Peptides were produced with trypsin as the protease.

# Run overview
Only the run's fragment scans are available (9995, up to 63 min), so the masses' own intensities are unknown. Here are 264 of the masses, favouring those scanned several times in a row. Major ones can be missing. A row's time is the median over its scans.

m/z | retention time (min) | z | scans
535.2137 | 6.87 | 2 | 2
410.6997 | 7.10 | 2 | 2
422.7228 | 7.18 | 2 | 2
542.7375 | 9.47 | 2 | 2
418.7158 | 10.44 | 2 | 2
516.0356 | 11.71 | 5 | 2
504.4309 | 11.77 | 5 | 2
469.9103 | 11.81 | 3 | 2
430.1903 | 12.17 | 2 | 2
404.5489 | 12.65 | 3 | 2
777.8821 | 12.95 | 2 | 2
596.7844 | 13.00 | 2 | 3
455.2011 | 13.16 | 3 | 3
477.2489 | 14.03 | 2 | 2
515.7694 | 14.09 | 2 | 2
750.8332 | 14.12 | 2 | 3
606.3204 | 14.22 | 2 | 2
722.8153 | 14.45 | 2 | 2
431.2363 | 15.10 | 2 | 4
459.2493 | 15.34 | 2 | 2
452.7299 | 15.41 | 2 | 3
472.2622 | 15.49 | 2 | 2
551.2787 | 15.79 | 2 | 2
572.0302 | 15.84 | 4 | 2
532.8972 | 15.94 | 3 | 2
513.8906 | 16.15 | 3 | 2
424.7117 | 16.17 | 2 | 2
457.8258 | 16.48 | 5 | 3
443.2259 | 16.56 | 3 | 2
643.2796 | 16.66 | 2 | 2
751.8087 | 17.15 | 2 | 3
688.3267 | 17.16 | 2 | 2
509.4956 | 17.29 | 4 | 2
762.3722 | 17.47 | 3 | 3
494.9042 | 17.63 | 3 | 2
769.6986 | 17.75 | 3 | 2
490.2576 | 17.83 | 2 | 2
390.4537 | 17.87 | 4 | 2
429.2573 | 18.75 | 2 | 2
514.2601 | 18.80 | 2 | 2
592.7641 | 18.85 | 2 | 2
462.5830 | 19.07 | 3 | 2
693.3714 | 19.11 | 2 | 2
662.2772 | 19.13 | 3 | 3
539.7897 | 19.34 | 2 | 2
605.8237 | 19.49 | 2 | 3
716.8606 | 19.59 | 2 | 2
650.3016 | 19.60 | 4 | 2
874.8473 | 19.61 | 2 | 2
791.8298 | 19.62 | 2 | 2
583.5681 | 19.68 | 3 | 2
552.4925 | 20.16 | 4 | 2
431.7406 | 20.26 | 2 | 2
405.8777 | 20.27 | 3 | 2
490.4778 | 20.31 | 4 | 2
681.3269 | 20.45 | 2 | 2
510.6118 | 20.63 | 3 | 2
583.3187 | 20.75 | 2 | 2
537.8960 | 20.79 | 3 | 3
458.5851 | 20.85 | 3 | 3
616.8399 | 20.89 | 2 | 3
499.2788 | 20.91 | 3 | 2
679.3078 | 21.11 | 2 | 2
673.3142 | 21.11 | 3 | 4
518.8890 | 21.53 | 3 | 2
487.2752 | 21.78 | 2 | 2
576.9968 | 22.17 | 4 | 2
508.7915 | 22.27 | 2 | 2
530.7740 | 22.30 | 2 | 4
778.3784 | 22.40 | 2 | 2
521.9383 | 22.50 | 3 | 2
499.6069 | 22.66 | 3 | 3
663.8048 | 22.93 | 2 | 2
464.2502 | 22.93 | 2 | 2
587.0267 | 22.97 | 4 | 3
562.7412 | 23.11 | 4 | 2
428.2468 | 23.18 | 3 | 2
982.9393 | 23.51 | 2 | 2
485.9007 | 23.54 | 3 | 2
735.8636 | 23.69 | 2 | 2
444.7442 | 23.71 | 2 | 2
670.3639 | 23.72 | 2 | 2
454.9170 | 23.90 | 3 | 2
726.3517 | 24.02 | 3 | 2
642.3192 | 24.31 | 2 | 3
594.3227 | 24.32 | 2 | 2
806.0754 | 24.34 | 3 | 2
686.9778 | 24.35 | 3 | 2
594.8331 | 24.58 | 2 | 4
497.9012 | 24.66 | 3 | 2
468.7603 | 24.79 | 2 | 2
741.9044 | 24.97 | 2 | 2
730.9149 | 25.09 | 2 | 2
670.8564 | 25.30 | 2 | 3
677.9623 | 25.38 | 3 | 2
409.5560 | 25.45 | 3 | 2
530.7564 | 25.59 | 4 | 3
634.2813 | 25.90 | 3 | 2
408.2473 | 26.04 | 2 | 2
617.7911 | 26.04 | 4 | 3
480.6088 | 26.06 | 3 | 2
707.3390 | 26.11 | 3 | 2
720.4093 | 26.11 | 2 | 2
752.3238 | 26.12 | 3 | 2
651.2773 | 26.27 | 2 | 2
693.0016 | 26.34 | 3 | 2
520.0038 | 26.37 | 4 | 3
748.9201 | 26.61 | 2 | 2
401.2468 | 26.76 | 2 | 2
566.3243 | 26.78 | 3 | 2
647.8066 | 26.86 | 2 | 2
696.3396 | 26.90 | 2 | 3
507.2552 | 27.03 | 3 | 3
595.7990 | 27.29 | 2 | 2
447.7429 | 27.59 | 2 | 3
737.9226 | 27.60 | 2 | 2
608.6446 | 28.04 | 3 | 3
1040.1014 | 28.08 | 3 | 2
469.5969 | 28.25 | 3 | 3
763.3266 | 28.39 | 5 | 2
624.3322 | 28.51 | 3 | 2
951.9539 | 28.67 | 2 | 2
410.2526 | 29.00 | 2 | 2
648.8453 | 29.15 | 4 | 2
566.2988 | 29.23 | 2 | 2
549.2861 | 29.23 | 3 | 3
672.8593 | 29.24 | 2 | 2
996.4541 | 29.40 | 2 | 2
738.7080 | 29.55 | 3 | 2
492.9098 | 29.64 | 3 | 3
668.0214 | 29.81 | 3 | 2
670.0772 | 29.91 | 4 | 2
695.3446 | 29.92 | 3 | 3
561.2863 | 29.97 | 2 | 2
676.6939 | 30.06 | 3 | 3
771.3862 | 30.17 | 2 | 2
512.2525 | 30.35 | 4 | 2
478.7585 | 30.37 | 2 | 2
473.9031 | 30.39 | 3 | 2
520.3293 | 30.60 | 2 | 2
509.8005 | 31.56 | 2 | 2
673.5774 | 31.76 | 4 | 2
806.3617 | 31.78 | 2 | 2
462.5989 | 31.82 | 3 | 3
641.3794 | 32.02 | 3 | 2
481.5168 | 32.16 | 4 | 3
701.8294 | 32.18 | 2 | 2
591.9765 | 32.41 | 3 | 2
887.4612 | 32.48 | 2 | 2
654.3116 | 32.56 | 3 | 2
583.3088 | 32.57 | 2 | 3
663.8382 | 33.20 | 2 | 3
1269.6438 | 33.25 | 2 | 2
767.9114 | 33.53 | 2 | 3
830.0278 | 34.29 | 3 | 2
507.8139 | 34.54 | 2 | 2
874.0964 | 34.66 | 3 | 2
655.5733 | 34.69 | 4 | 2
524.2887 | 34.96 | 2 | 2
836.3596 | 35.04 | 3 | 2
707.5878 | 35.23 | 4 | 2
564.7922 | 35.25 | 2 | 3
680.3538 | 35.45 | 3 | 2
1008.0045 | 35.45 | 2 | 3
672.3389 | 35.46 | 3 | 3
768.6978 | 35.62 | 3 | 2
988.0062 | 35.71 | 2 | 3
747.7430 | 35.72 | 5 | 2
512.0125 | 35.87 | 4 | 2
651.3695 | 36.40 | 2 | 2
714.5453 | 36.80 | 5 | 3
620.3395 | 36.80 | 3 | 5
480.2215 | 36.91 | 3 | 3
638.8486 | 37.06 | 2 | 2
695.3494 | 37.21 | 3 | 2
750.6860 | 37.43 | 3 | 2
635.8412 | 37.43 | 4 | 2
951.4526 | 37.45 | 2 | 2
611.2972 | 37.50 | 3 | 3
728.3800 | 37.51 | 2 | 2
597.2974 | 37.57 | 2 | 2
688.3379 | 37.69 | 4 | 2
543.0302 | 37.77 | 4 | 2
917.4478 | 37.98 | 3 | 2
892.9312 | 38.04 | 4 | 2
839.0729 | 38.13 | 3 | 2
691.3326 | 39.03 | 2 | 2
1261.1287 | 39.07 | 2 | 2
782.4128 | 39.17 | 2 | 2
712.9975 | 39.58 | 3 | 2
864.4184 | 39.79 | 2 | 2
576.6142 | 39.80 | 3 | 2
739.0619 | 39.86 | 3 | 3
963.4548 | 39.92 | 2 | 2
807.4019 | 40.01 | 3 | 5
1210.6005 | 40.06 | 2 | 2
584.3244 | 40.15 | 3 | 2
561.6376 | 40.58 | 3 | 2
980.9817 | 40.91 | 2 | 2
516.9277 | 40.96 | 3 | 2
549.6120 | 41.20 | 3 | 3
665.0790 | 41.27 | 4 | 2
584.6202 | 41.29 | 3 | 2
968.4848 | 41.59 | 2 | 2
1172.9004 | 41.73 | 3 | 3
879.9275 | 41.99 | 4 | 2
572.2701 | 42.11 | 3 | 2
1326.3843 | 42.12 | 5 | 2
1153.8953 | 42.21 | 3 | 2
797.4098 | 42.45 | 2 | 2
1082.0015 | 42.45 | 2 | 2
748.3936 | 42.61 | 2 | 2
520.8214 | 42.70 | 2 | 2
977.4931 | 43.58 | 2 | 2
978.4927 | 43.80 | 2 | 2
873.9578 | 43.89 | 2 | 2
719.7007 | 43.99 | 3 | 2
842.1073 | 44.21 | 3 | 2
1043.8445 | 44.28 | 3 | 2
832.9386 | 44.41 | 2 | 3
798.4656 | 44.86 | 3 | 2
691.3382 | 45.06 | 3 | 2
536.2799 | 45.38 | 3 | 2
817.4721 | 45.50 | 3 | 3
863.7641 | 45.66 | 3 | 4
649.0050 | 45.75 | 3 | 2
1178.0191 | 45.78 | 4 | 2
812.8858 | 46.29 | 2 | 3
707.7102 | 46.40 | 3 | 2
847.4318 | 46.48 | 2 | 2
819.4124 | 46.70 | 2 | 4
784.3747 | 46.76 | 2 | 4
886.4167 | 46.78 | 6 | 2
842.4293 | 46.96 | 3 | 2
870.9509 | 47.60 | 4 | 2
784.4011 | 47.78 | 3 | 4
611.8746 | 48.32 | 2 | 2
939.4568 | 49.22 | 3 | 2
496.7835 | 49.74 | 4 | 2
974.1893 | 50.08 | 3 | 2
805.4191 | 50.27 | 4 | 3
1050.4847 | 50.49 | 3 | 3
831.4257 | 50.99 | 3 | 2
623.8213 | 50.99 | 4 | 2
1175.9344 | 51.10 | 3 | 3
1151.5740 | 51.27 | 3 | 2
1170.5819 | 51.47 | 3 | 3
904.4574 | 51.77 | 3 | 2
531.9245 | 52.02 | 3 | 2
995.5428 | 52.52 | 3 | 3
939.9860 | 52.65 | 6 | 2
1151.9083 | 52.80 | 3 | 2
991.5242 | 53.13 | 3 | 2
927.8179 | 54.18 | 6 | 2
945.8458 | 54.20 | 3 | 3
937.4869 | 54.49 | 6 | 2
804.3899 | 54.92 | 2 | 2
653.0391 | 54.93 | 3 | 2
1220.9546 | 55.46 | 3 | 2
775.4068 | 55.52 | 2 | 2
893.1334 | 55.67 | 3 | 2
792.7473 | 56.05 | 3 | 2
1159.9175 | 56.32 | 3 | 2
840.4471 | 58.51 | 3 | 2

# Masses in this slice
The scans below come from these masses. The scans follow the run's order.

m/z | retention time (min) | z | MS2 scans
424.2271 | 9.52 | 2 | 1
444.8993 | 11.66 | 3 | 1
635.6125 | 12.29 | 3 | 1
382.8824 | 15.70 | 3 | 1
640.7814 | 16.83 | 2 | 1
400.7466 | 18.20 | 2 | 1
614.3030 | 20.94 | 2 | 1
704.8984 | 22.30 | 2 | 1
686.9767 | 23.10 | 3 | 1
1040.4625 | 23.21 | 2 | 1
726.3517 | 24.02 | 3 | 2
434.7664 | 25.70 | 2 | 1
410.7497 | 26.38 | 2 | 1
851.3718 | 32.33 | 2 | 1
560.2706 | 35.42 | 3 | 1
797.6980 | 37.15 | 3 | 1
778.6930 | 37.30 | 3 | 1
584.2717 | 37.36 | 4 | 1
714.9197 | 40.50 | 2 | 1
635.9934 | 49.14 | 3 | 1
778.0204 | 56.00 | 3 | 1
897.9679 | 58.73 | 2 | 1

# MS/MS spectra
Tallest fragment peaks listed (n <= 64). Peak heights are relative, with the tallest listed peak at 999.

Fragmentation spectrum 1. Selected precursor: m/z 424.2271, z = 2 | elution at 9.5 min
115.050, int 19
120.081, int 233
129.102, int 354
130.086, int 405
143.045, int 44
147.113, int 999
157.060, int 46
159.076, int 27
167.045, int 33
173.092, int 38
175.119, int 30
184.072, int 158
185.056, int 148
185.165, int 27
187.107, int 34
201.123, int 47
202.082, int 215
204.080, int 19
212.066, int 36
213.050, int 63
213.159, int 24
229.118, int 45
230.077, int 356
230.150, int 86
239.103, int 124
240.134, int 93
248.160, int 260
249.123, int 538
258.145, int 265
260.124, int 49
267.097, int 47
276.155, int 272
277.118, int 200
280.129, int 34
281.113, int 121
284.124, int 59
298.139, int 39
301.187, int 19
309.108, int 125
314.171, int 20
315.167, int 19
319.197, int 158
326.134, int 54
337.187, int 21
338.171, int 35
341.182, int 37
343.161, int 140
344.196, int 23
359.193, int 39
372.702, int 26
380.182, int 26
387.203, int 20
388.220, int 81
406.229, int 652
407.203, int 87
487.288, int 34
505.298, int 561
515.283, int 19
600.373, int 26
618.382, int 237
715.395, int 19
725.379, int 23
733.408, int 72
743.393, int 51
Ions assigned:
147.113	y1
248.160	y2
319.197	y3
406.229	y4
505.298	y5
618.382	y6
733.408	y7
230.077	b2
343.161	b3
129.102	y1-H2O
130.086	y1-NH3
230.150	y2-H2O
301.187	y3-H2O
388.220	y4-H2O
487.288	y5-H2O
600.373	y6-H2O
715.395	y7-H2O
212.066	b2-H2O
213.050	b2-NH3
326.134	b3-NH3
202.082	a2
315.167	a3
159.076	int SA
173.092	int AT
185.165	int LV-CO
187.107	int VS
201.123	int DL-CO
213.159	int LV
229.118	int DL
240.134	int VSA-H2O
258.145	int VSA
260.124	int SAT
359.193	int VSAT
Shortlist: {"NDLVSATK": 0.90}

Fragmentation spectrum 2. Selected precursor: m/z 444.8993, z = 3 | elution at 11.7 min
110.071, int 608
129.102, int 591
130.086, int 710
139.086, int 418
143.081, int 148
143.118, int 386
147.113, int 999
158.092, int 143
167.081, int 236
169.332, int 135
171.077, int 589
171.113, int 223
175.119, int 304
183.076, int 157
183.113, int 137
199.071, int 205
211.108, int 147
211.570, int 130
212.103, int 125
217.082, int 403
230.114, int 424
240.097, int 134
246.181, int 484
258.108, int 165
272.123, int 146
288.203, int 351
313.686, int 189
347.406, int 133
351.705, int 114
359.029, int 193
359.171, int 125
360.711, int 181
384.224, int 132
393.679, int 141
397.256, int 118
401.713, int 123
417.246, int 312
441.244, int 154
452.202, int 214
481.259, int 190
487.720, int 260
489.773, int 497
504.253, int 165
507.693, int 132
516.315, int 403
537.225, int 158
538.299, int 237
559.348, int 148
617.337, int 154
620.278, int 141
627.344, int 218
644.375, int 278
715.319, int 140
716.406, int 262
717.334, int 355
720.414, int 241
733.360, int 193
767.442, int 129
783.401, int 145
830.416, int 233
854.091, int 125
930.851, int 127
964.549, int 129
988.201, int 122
Ions assigned:
147.113	y1
246.181	y2
559.348	y5
767.442	y7
384.224	y7++
441.244	y8++
489.773	y9++
538.299	y10++
171.077	b2
258.108	b3
452.202	b9++
487.720	b10++
129.102	y1-H2O
130.086	y1-NH3
481.259	y9-NH3++
240.097	b3-H2O
143.081	a2
230.114	a3
272.123	int AEA
620.278	int PNHAEA
110.071	imm H
Shortlist: {"ST[Dehydrated]SPPNHAEAIVK": 0.50, "S[Dehydrated]TSPPNHAEAIVK": 0.30, "STS[Dehydrated]PPNHAEAIVK": 0.05}

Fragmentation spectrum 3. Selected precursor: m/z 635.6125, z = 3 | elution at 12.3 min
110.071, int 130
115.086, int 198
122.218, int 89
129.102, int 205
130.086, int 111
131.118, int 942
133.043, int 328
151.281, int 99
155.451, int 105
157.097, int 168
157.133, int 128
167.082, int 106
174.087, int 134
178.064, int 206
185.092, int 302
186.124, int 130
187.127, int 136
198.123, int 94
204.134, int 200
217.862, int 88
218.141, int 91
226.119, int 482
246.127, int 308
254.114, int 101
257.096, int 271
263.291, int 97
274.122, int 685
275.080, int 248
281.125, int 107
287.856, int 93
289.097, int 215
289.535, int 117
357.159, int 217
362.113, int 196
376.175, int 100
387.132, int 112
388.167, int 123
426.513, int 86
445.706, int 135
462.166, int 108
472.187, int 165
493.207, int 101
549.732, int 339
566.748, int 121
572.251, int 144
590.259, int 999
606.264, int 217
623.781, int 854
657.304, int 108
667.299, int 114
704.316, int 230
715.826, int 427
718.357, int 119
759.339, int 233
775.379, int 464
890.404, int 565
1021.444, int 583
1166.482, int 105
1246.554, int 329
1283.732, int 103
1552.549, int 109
Ions assigned:
204.134	y2
493.207	y4
590.259	y5
718.357	y6
775.379	y7
890.404	y8
445.706	y8++
1021.444	y9
1246.554	y11
623.781	y11++
667.299	y12++
715.826	y13++
759.339	y14++
274.122	b2
388.167	b3
572.251	b5
129.102	y1-H2O
130.086	y1-NH3
186.124	y2-H2O
566.748	y10-NH3++
246.127	a2
157.097	int SP-CO
167.082	int SP-H2O
185.092	int SP
198.123	int PQ-CO
226.119	int PQ
275.080	int C[Carbamidomethyl]N
357.159	int PQM
362.113	int C[Carbamidomethyl]NS
387.132	int PC[Carbamidomethyl]E
472.187	int PQMN[Deamidated]
657.304	int PQMN[Deamidated]GK
133.043	imm C(cam)
Shortlist: {"LC[Carbamidomethyl]NSPSPQMN[Deamidated]GKPC[Carbamidomethyl]EGK": 0.99}

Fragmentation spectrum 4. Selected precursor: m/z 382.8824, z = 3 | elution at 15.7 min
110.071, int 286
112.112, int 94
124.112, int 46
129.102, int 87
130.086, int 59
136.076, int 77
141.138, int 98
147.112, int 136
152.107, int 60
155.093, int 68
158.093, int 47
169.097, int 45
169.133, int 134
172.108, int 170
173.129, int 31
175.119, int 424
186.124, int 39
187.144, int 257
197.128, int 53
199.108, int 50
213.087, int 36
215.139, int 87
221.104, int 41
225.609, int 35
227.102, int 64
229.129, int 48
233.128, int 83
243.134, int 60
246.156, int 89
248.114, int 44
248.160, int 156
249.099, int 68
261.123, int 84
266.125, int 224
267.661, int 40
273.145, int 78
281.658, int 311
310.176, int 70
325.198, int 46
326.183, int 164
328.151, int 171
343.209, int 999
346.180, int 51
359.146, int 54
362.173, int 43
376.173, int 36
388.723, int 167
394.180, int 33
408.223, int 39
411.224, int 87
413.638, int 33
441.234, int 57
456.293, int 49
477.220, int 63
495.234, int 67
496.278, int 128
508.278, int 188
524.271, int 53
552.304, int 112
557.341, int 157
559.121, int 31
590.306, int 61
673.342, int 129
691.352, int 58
Ions assigned:
175.119	y1
246.156	y2
343.209	y3
172.108	y3++
456.293	y4
557.341	y5
266.125	b2
394.180	b3
477.220	b4
590.306	b5
691.352	b6
346.180	b6++
158.093	y1-NH3
229.129	y2-NH3
325.198	y3-H2O
326.183	y3-NH3
248.114	b2-H2O
249.099	b2-NH3
376.173	b3-H2O
673.342	b6-H2O
169.097	int PA
169.133	int T[Dehydrated]I-CO
187.144	int IT-CO
197.128	int T[Dehydrated]I
215.139	int IT
110.071	imm H
Shortlist: {"HQQT[Dehydrated]ITIPAR": 0.75}

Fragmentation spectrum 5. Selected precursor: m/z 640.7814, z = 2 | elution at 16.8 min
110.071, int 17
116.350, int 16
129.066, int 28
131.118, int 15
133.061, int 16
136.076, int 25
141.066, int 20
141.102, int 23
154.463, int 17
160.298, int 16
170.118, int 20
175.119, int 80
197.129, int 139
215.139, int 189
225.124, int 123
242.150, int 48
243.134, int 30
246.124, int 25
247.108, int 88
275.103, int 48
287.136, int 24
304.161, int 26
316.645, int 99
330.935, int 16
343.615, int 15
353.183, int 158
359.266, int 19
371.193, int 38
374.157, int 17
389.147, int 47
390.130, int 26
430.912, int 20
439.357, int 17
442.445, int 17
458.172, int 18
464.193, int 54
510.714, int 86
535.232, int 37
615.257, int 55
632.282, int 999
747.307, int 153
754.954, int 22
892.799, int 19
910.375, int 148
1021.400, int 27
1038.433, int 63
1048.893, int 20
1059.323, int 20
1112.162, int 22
Ions assigned:
175.119	y1
304.161	y2
464.193	y3
535.232	y4
632.282	y5
316.645	y5++
747.307	y6
374.157	y6++
910.375	y7
1038.433	y8
243.134	b2
371.193	b3
287.136	y2-NH3
615.257	y5-NH3
1021.400	y8-NH3
510.714	y8-H2O++
225.124	b2-H2O
353.183	b3-H2O
215.139	a2
242.150	int LQ
458.172	int PAC[Carbamidomethyl]E
136.076	imm Y
Shortlist: {"ELQYDPAC[Carbamidomethyl]ER": 0.99}

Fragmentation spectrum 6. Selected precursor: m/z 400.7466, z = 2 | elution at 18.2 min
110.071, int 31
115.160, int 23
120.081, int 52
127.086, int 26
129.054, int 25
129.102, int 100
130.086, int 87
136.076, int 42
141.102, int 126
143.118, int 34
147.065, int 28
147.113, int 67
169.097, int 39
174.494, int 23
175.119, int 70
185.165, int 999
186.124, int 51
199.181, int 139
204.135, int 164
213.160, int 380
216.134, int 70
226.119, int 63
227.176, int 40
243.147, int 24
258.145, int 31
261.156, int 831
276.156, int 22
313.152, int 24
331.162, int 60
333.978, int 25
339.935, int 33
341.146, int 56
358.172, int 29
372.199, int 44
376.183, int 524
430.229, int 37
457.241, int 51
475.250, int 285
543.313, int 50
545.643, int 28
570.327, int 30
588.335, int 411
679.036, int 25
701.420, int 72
Ions assigned:
147.113	y1
204.135	y2
376.183	y3
475.250	y4
588.335	y5
701.420	y6
213.160	b2
129.102	y1-H2O
130.086	y1-NH3
186.124	y2-H2O
358.172	y3-H2O
457.241	y4-H2O
570.327	y5-H2O
185.165	a2
199.181	int LL-CO
227.176	int LL
Shortlist: {"VLLVD[Carbamidomethyl]GK": 0.70}

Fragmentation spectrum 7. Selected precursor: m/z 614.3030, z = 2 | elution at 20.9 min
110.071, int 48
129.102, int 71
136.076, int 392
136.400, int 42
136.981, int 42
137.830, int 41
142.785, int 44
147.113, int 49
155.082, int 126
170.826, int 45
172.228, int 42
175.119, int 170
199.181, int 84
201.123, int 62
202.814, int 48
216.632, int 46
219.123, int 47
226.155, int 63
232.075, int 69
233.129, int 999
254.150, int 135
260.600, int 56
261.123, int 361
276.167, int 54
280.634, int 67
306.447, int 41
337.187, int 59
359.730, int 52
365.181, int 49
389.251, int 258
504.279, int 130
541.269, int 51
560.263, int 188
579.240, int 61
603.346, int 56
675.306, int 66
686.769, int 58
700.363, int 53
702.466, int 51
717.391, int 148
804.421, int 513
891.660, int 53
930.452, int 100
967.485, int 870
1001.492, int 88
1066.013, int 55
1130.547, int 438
Ions assigned:
175.119	y1
276.167	y2
389.251	y3
504.279	y4
603.346	y5
717.391	y6
804.421	y7
967.485	y8
1130.547	y9
261.123	b2
700.363	y6-NH3
233.129	a2
136.076	imm Y
Shortlist: {"PYYSNVDITR": 0.99}

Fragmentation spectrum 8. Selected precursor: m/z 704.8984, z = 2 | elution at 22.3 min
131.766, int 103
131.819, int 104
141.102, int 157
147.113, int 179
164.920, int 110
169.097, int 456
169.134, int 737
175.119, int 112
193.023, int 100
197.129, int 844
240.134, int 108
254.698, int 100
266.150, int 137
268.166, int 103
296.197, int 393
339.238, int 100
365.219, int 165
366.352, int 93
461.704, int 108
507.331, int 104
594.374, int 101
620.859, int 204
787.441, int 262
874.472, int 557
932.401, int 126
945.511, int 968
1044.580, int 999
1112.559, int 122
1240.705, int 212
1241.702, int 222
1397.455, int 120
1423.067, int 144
Ions assigned:
175.119	y1
787.441	y7
874.472	y8
945.511	y9
1044.580	y10
1240.705	y12
620.859	y12++
169.097	b2
266.150	b3
365.219	b4
141.102	a2
169.134	int PV-CO
197.129	int PV
268.166	int APV
296.197	int PVV
1241.702	y12 isotope
Shortlist: {"PAPVVASGNQVTLR": 0.99}

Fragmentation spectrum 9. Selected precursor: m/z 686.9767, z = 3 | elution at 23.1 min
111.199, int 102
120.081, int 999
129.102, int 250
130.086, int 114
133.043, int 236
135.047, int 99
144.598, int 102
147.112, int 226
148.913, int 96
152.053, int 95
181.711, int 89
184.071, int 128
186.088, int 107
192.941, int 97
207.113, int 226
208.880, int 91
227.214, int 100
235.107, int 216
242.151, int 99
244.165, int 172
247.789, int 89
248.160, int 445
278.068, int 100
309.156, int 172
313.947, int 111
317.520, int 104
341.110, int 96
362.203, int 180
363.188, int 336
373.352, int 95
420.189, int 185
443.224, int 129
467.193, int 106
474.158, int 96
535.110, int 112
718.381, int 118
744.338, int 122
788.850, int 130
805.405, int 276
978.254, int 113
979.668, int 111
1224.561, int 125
Ions assigned:
147.112	y1
248.160	y2
363.188	y3
805.405	y7
235.107	b2
420.189	b4
129.102	y1-H2O
130.086	y1-NH3
744.338	b7-NH3
207.113	a2
186.088	int GQ
242.151	int QL
443.224	int SQQV
120.081	imm F
133.043	imm C(cam)
Shortlist: {"FSGQLNNEGC[Carbamidomethyl]FSQQVN[Deamidated]TK": 0.85}

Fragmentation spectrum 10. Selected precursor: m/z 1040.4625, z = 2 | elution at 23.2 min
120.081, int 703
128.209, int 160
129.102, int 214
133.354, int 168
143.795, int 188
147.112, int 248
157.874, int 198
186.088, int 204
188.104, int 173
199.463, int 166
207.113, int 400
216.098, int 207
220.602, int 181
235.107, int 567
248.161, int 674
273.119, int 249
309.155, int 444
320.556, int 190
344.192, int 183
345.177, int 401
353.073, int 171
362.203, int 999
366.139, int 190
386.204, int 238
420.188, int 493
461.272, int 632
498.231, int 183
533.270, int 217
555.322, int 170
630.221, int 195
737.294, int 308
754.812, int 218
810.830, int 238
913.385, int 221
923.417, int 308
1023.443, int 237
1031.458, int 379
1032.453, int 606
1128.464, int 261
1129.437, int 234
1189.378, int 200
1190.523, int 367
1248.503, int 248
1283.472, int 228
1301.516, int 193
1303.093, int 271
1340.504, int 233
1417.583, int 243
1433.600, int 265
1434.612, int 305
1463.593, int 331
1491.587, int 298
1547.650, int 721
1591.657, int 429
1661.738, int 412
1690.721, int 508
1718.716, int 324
Relative to scan 9, the neutral mass is about 21.00 Da heavier. The peaks in common include scan 9's b2, b4, y1 and y2.
Ions assigned:
147.112	y1
248.161	y2
362.203	y3
461.272	y4
1433.600	y12
1547.650	y13
923.417	y16++
235.107	b2
420.188	b4
533.270	b5
1129.437	b10
1491.587	b13
1718.716	b15
129.102	y1-H2O
344.192	y3-H2O
345.177	y3-NH3
207.113	a2
1463.593	a13
1690.721	a15
1031.458	prec-H2O++
186.088	int GQ
188.104	int SQ-CO
216.098	int SQ
273.119	int SGQ
386.204	int SGQL
120.081	imm F
1434.612	y12 isotope
Shortlist: {"FSGQLNNEGC[Carbamidomethyl]FSQQVNTK + a sodium ion in place of a proton (+21.982 Da) (site open)": 0.90}

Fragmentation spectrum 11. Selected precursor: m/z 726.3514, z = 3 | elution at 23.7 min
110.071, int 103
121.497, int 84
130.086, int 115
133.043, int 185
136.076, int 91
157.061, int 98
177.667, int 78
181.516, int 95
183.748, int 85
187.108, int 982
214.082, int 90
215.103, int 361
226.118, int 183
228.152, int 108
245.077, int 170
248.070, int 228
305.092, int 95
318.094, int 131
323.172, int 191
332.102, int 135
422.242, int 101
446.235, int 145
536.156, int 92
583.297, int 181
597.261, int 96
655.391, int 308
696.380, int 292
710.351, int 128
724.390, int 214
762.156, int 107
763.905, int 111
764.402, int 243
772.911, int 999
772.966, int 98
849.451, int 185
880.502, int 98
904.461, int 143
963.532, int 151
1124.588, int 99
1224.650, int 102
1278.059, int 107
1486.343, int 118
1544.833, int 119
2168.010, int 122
Ions assigned: nothing assigned
Shortlist: unidentified

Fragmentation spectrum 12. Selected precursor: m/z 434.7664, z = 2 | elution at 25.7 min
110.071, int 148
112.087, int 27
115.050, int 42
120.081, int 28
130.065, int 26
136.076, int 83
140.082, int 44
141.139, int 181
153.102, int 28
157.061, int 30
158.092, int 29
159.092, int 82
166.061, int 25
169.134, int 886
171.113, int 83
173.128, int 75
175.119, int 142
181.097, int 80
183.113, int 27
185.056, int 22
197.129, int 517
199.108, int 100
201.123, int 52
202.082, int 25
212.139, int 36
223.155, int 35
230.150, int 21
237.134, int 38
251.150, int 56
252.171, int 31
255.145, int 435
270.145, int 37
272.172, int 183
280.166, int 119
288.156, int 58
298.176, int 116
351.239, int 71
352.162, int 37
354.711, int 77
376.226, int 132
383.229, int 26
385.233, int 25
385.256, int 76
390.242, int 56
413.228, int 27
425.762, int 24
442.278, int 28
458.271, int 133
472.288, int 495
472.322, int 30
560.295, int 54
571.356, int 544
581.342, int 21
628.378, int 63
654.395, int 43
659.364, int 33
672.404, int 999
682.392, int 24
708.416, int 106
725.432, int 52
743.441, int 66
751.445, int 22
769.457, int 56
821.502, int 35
Ions assigned:
175.119	y1
272.172	y2
458.271	y4
571.356	y5
672.404	y6
197.129	b2
298.176	b3
158.092	y1-NH3
255.145	y2-NH3
654.395	y6-H2O
280.166	b3-H2O
169.134	a2
425.762	prec-H2O++
173.128	int VT-CO
183.113	int VT-H2O
201.123	int VT
112.087	imm R-NH3
Shortlist: {"PVTISVPR": 0.90, "VPTISVPR": 0.10}

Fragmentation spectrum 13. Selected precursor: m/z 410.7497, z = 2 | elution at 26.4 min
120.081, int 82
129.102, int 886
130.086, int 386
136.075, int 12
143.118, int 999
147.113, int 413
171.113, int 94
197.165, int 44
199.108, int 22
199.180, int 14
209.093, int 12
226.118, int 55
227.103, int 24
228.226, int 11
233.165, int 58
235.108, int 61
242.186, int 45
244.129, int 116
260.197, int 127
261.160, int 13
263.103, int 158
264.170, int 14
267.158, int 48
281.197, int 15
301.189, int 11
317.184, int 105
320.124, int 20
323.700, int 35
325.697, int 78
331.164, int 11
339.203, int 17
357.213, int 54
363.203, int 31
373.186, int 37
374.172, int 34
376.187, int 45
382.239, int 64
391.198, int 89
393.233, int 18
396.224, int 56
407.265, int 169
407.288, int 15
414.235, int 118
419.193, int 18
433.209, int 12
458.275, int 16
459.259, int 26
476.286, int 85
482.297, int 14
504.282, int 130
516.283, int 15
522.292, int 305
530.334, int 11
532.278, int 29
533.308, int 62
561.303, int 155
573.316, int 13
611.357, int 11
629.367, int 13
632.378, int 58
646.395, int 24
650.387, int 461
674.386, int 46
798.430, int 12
Ions assigned:
147.113	y1
260.197	y2
407.265	y3
522.292	y4
650.387	y5
325.697	y5++
382.239	y6++
171.113	b2
414.235	b4
561.303	b5
674.386	b6
129.102	y1-H2O
130.086	y1-NH3
242.186	y2-H2O
504.282	y4-H2O
632.378	y5-H2O
317.184	y5-NH3++
281.197	b3-H2O
396.224	b4-H2O
199.108	b4-NH3++
143.118	a2
533.308	a5
646.395	a6
233.165	int FL-CO
235.108	int DF-CO
244.129	int KD
261.160	int FL
263.103	int DF
357.213	int LKD
376.187	int DFL
391.198	int KDF
120.081	imm F
Shortlist: {"GLKDFLK": 0.99}

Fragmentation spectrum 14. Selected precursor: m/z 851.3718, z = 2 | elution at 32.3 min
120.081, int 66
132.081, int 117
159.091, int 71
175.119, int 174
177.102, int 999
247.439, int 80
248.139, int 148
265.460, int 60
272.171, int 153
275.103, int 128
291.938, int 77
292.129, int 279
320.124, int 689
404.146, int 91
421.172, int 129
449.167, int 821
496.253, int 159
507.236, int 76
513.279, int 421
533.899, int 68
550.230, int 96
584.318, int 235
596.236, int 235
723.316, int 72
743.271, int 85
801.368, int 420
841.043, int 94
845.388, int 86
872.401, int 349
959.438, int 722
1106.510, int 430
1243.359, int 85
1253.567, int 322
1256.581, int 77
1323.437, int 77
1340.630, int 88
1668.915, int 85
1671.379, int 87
Ions assigned:
175.119	y1
272.171	y2
513.279	y5
584.318	y6
801.368	y8
872.401	y9
959.438	y10
1106.510	y11
1253.567	y12
320.124	b2
449.167	b3
596.236	b4
496.253	y5-NH3
177.102	a1
292.129	a2
421.172	a3
120.081	imm F
Shortlist: {"[Carbamidomethyl]-FDEFFSAGC[Carbamidomethyl]APGSPR": 0.65, "FD[Carbamidomethyl]EFFSAGC[Carbamidomethyl]APGSPR": 0.10}

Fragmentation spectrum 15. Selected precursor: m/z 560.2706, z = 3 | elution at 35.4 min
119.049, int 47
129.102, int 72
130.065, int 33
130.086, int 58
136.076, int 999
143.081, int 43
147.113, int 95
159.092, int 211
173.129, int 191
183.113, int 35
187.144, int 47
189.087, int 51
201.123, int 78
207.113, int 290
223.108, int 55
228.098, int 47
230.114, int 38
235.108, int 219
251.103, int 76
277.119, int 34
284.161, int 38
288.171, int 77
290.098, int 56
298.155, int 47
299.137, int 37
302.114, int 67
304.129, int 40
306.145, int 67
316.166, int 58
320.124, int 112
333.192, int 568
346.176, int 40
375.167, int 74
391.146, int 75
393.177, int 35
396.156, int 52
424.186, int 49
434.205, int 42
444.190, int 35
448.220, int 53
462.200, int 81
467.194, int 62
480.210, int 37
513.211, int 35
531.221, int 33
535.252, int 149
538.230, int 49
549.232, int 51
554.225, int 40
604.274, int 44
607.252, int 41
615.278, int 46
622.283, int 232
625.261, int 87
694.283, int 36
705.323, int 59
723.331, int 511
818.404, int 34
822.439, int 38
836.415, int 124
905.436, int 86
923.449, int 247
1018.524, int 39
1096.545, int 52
Ions assigned:
147.113	y1
333.192	y2
448.220	y3
535.252	y4
622.283	y5
723.331	y6
836.415	y7
923.449	y8
235.108	b2
306.145	b3
393.177	b4
480.210	b5
129.102	y1-H2O
130.086	y1-NH3
316.166	y2-NH3
604.274	y5-H2O
705.323	y6-H2O
818.404	y7-H2O
905.436	y8-H2O
1018.524	y9-H2O
375.167	b4-H2O
462.200	b5-H2O
625.261	b6-H2O
207.113	a2
143.081	int AA
173.129	int LS-CO
183.113	int LS-H2O
189.087	int TS
201.123	int LS
223.108	int SY-CO
230.114	int AAS
251.103	int SY
290.098	int SSD
302.114	int DW
391.146	int TSSD
136.076	imm Y
159.092	imm W
Shortlist: {"YAASSYLSLTSSDWK": 0.99}

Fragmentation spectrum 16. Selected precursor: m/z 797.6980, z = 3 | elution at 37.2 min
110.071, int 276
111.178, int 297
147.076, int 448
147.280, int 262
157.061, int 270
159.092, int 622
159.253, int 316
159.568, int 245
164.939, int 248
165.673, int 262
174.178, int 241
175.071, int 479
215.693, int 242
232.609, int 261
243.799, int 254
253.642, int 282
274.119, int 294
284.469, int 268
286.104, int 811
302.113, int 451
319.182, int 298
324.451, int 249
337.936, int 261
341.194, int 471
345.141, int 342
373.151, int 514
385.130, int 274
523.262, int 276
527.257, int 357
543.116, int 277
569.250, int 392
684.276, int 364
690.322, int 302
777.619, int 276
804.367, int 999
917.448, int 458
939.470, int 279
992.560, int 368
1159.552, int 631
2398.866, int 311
Ions assigned:
341.194	y2
527.257	y4
690.322	y5
804.367	y6
917.448	y7
523.262	y8++
1159.552	y9
175.071	b2
157.061	b2-H2O
286.104	b3-H2O
147.076	a2
274.119	int DW-CO
302.113	int DW
345.141	int TDQ
373.151	int ADW
110.071	imm H
159.092	imm W
Shortlist: {"SSEADWVTDQLNQINYADH[Carbamidomethyl]K": 0.40}

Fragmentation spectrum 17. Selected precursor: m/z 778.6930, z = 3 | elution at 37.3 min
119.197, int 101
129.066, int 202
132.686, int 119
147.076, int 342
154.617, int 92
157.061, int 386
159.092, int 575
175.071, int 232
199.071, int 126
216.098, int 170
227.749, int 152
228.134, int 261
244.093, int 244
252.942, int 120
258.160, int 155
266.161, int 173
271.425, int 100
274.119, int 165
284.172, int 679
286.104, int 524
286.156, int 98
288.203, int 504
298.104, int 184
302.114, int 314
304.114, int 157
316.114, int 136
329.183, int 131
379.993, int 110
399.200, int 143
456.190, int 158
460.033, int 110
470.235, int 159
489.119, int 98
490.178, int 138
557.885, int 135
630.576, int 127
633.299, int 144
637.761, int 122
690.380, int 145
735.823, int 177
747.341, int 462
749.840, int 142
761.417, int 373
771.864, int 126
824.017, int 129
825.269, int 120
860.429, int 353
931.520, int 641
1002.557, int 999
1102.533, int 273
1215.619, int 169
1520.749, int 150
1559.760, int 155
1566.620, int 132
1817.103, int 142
Ions assigned:
284.172	y2
399.200	y3
470.235	y4
633.299	y5
747.341	y6
860.429	y7
1102.533	y9
1215.619	y10
1559.760	y13
175.071	b2
304.114	b3
490.178	b5
266.161	y2-H2O
771.864	y13-NH3++
157.061	b2-H2O
286.104	b3-H2O
147.076	a2
298.104	int EAD-H2O
316.114	int EAD
159.092	imm W
Shortlist: {"SSEADWVTDQLNQINYADHK": 0.99}

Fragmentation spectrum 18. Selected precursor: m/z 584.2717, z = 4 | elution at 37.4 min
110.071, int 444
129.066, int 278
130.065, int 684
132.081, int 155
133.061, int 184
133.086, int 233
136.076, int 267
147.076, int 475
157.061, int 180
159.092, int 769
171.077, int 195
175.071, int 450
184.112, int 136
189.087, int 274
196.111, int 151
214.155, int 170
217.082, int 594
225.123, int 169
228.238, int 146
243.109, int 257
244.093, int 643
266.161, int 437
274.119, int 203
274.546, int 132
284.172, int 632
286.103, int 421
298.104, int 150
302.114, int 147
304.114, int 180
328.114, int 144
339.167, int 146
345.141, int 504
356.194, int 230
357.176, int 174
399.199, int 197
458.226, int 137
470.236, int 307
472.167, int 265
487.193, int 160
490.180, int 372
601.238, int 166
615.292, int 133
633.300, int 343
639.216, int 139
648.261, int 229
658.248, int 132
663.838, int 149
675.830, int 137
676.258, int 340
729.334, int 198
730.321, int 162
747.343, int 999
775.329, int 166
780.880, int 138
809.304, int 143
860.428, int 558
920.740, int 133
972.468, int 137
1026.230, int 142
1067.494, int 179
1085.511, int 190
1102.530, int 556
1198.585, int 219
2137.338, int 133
Same neutral mass as scan 17, in a different charge state and at about the same time. Recurring here: that scan's b5, y2, y3, y4, y5, y6, y7 and y9.
Ions assigned:
284.172	y2
399.199	y3
470.236	y4
633.300	y5
747.343	y6
860.428	y7
1102.530	y9
175.071	b2
304.114	b3
490.180	b5
676.258	b6
775.329	b7
266.161	y2-H2O
615.292	y5-H2O
729.334	y6-H2O
730.321	y6-NH3
1085.511	y9-NH3
1198.585	y10-NH3
157.061	b2-H2O
286.103	b3-H2O
472.167	b5-H2O
658.248	b6-H2O
147.076	a2
648.261	a6
189.087	int SE-CO
217.082	int SE
243.109	int NQ
244.093	int DQ
274.119	int DW-CO
302.114	int DW
345.141	int TDQ
356.194	int QLN
357.176	int DQL
458.226	int TDQL
487.193	int YADH
110.071	imm H
136.076	imm Y
159.092	imm W
Shortlist: {"SSEADWVTDQLNQINYADHK": 0.99}

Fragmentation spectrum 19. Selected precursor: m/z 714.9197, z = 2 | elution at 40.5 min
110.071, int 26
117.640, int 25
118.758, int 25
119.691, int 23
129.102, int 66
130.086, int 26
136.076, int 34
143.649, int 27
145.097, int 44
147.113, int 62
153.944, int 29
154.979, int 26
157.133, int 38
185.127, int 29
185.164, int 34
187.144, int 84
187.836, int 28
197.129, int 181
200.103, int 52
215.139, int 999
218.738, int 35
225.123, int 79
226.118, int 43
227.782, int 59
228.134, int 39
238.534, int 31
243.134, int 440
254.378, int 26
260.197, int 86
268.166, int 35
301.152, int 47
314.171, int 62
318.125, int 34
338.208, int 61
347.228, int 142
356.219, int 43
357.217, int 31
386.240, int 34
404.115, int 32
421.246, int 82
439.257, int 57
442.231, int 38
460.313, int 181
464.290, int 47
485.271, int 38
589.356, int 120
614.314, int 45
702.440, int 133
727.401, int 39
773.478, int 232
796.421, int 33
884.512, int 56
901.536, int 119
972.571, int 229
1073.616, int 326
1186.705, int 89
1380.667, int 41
Ions assigned:
147.113	y1
260.197	y2
347.228	y3
460.313	y4
589.356	y5
702.440	y6
773.478	y7
901.536	y8
972.571	y9
1073.616	y10
1186.705	y11
243.134	b2
356.219	b3
727.401	b7
129.102	y1-H2O
130.086	y1-NH3
884.512	y8-NH3
225.123	b2-H2O
338.208	b3-H2O
439.257	b4-H2O
215.139	a2
157.133	int AL-CO
185.127	int AL
200.103	int AQ
301.152	int TAQ
314.171	int ALE
442.231	int QALE
Shortlist: {"EILTAQALELSLK": 0.99}

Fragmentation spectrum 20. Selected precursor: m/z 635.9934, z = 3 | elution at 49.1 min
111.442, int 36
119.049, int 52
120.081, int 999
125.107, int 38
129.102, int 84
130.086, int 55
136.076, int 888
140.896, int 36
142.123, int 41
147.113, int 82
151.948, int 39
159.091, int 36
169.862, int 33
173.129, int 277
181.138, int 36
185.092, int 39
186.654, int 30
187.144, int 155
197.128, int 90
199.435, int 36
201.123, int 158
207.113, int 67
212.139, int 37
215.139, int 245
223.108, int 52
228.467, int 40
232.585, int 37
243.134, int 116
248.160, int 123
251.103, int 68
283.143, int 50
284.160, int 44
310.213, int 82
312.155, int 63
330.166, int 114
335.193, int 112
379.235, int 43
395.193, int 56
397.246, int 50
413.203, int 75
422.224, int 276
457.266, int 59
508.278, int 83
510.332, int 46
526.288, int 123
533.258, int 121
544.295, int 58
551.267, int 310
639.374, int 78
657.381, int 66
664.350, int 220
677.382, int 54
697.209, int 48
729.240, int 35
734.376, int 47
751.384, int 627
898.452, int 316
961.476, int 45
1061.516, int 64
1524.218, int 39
Ions assigned:
147.113	y1
248.160	y2
335.193	y3
422.224	y4
551.267	y5
664.350	y6
751.384	y7
898.452	y8
1061.516	y9
215.139	b2
457.266	b4
544.295	b5
657.381	b6
129.102	y1-H2O
130.086	y1-NH3
533.258	y5-H2O
197.128	b2-H2O
310.213	b3-H2O
526.288	b5-H2O
639.374	b6-H2O
187.144	a2
173.129	int SL-CO
201.123	int SL
223.108	int SY-CO
243.134	int LE
251.103	int SY
312.155	int LES-H2O
330.166	int LES
120.081	imm F
136.076	imm Y
Shortlist: {"LTLESLTSYFSIESSTK": 0.99}

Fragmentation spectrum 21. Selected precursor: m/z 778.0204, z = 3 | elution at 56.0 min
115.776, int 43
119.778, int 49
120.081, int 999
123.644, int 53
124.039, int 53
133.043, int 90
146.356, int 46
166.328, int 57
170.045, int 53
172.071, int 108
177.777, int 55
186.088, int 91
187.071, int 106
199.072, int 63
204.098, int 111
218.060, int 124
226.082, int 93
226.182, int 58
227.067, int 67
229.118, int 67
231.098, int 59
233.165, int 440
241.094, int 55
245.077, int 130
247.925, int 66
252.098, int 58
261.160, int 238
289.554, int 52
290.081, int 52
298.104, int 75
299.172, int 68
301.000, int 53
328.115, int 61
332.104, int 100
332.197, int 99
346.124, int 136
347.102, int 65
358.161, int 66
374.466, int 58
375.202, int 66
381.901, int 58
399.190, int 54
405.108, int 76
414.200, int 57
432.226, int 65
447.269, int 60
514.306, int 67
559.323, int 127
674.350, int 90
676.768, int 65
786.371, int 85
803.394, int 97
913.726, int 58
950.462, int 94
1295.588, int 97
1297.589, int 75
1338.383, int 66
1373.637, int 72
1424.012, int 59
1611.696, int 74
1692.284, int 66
Ions assigned:
204.098	y2
261.160	b2
332.197	b3
559.323	b5
674.350	b6
803.394	b7
950.462	b8
1295.588	b11
186.088	y2-H2O
187.071	y2-NH3
786.371	b7-NH3
233.165	a2
172.071	int NG
218.060	int GC[Carbamidomethyl]
227.067	int DE-H2O
229.118	int LD
231.098	int TE
245.077	int DE
290.081	int C[Carbamidomethyl]E
299.172	int LAN
328.115	int TED-H2O
332.104	int NGC[Carbamidomethyl]
346.124	int TED
347.102	int GC[Carbamidomethyl]E
358.161	int LDE
375.202	int FLN
414.200	int ANLD
432.226	int FLNG
120.081	imm F
133.043	imm C(cam)
Shortlist: {"FLANLDEFTEDIFLNGC[Carbamidomethyl]ENA": 0.90}

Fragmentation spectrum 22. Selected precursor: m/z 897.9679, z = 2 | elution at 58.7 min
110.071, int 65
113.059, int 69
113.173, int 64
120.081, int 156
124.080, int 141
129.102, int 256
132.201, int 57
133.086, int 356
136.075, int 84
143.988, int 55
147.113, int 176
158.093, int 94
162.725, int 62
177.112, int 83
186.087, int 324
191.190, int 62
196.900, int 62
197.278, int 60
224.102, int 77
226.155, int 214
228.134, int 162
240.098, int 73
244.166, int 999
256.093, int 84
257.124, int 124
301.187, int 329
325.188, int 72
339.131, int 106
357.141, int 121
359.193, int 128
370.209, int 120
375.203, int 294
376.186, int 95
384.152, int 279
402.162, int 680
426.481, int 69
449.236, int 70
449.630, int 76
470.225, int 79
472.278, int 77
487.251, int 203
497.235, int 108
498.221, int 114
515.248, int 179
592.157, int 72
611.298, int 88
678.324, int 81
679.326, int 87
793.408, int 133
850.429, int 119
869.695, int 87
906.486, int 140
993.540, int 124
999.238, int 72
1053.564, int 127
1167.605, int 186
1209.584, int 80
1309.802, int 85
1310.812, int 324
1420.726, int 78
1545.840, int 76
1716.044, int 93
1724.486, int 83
Ions assigned:
147.113	y1
244.166	y2
359.193	y3
472.278	y4
793.408	y7
906.486	y8
1053.564	y9
1167.605	y10
186.087	b2
402.162	b4
515.248	b5
129.102	y1-H2O
226.155	y2-H2O
384.152	b4-H2O
497.235	b5-H2O
158.093	a2
487.251	a5
228.134	int LN
375.203	int LNF
376.186	int FID
120.081	imm F
Shortlist: {"[Carbamidomethyl]-AGTDLLNFLSSFIDPK": 0.60, "AGTD[Carbamidomethyl]LLNFLSSFIDPK": 0.05}

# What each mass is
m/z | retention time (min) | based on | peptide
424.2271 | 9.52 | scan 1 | NDLVSATK
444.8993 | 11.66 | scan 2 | ST[Dehydrated]SPPNHAEAIVK (site uncertain)
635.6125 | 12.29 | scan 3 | LC[Carbamidomethyl]NSPSPQMN[Deamidated]GKPC[Carbamidomethyl]EGK
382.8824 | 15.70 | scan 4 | HQQT[Dehydrated]ITIPAR (uncertain)
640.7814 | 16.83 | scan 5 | ELQYDPAC[Carbamidomethyl]ER
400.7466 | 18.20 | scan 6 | VLLVD[Carbamidomethyl]GK (uncertain)
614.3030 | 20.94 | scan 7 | PYYSNVDITR
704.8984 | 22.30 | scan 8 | PAPVVASGNQVTLR
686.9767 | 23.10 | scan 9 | FSGQLNNEGC[Carbamidomethyl]FSQQVN[Deamidated]TK
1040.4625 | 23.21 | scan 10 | FSGQLNNEGC[Carbamidomethyl]FSQQVNTK with a sodium ion in place of a proton (+21.982 Da); the site is not settled
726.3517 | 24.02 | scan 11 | unknown
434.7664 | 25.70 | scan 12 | PVTISVPR
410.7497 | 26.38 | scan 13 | GLKDFLK
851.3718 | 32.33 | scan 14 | [Carbamidomethyl]-FDEFFSAGC[Carbamidomethyl]APGSPR (uncertain)
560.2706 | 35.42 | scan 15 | YAASSYLSLTSSDWK
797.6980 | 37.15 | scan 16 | SSEADWVTDQLNQINYADH[Carbamidomethyl]K (only a guess)
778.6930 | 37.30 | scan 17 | SSEADWVTDQLNQINYADHK
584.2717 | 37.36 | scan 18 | SSEADWVTDQLNQINYADHK
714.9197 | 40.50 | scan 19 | EILTAQALELSLK
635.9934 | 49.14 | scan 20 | LTLESLTSYFSIESSTK
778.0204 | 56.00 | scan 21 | FLANLDEFTEDIFLNGC[Carbamidomethyl]ENA
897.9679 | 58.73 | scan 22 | [Carbamidomethyl]-AGTDLLNFLSSFIDPK (uncertain)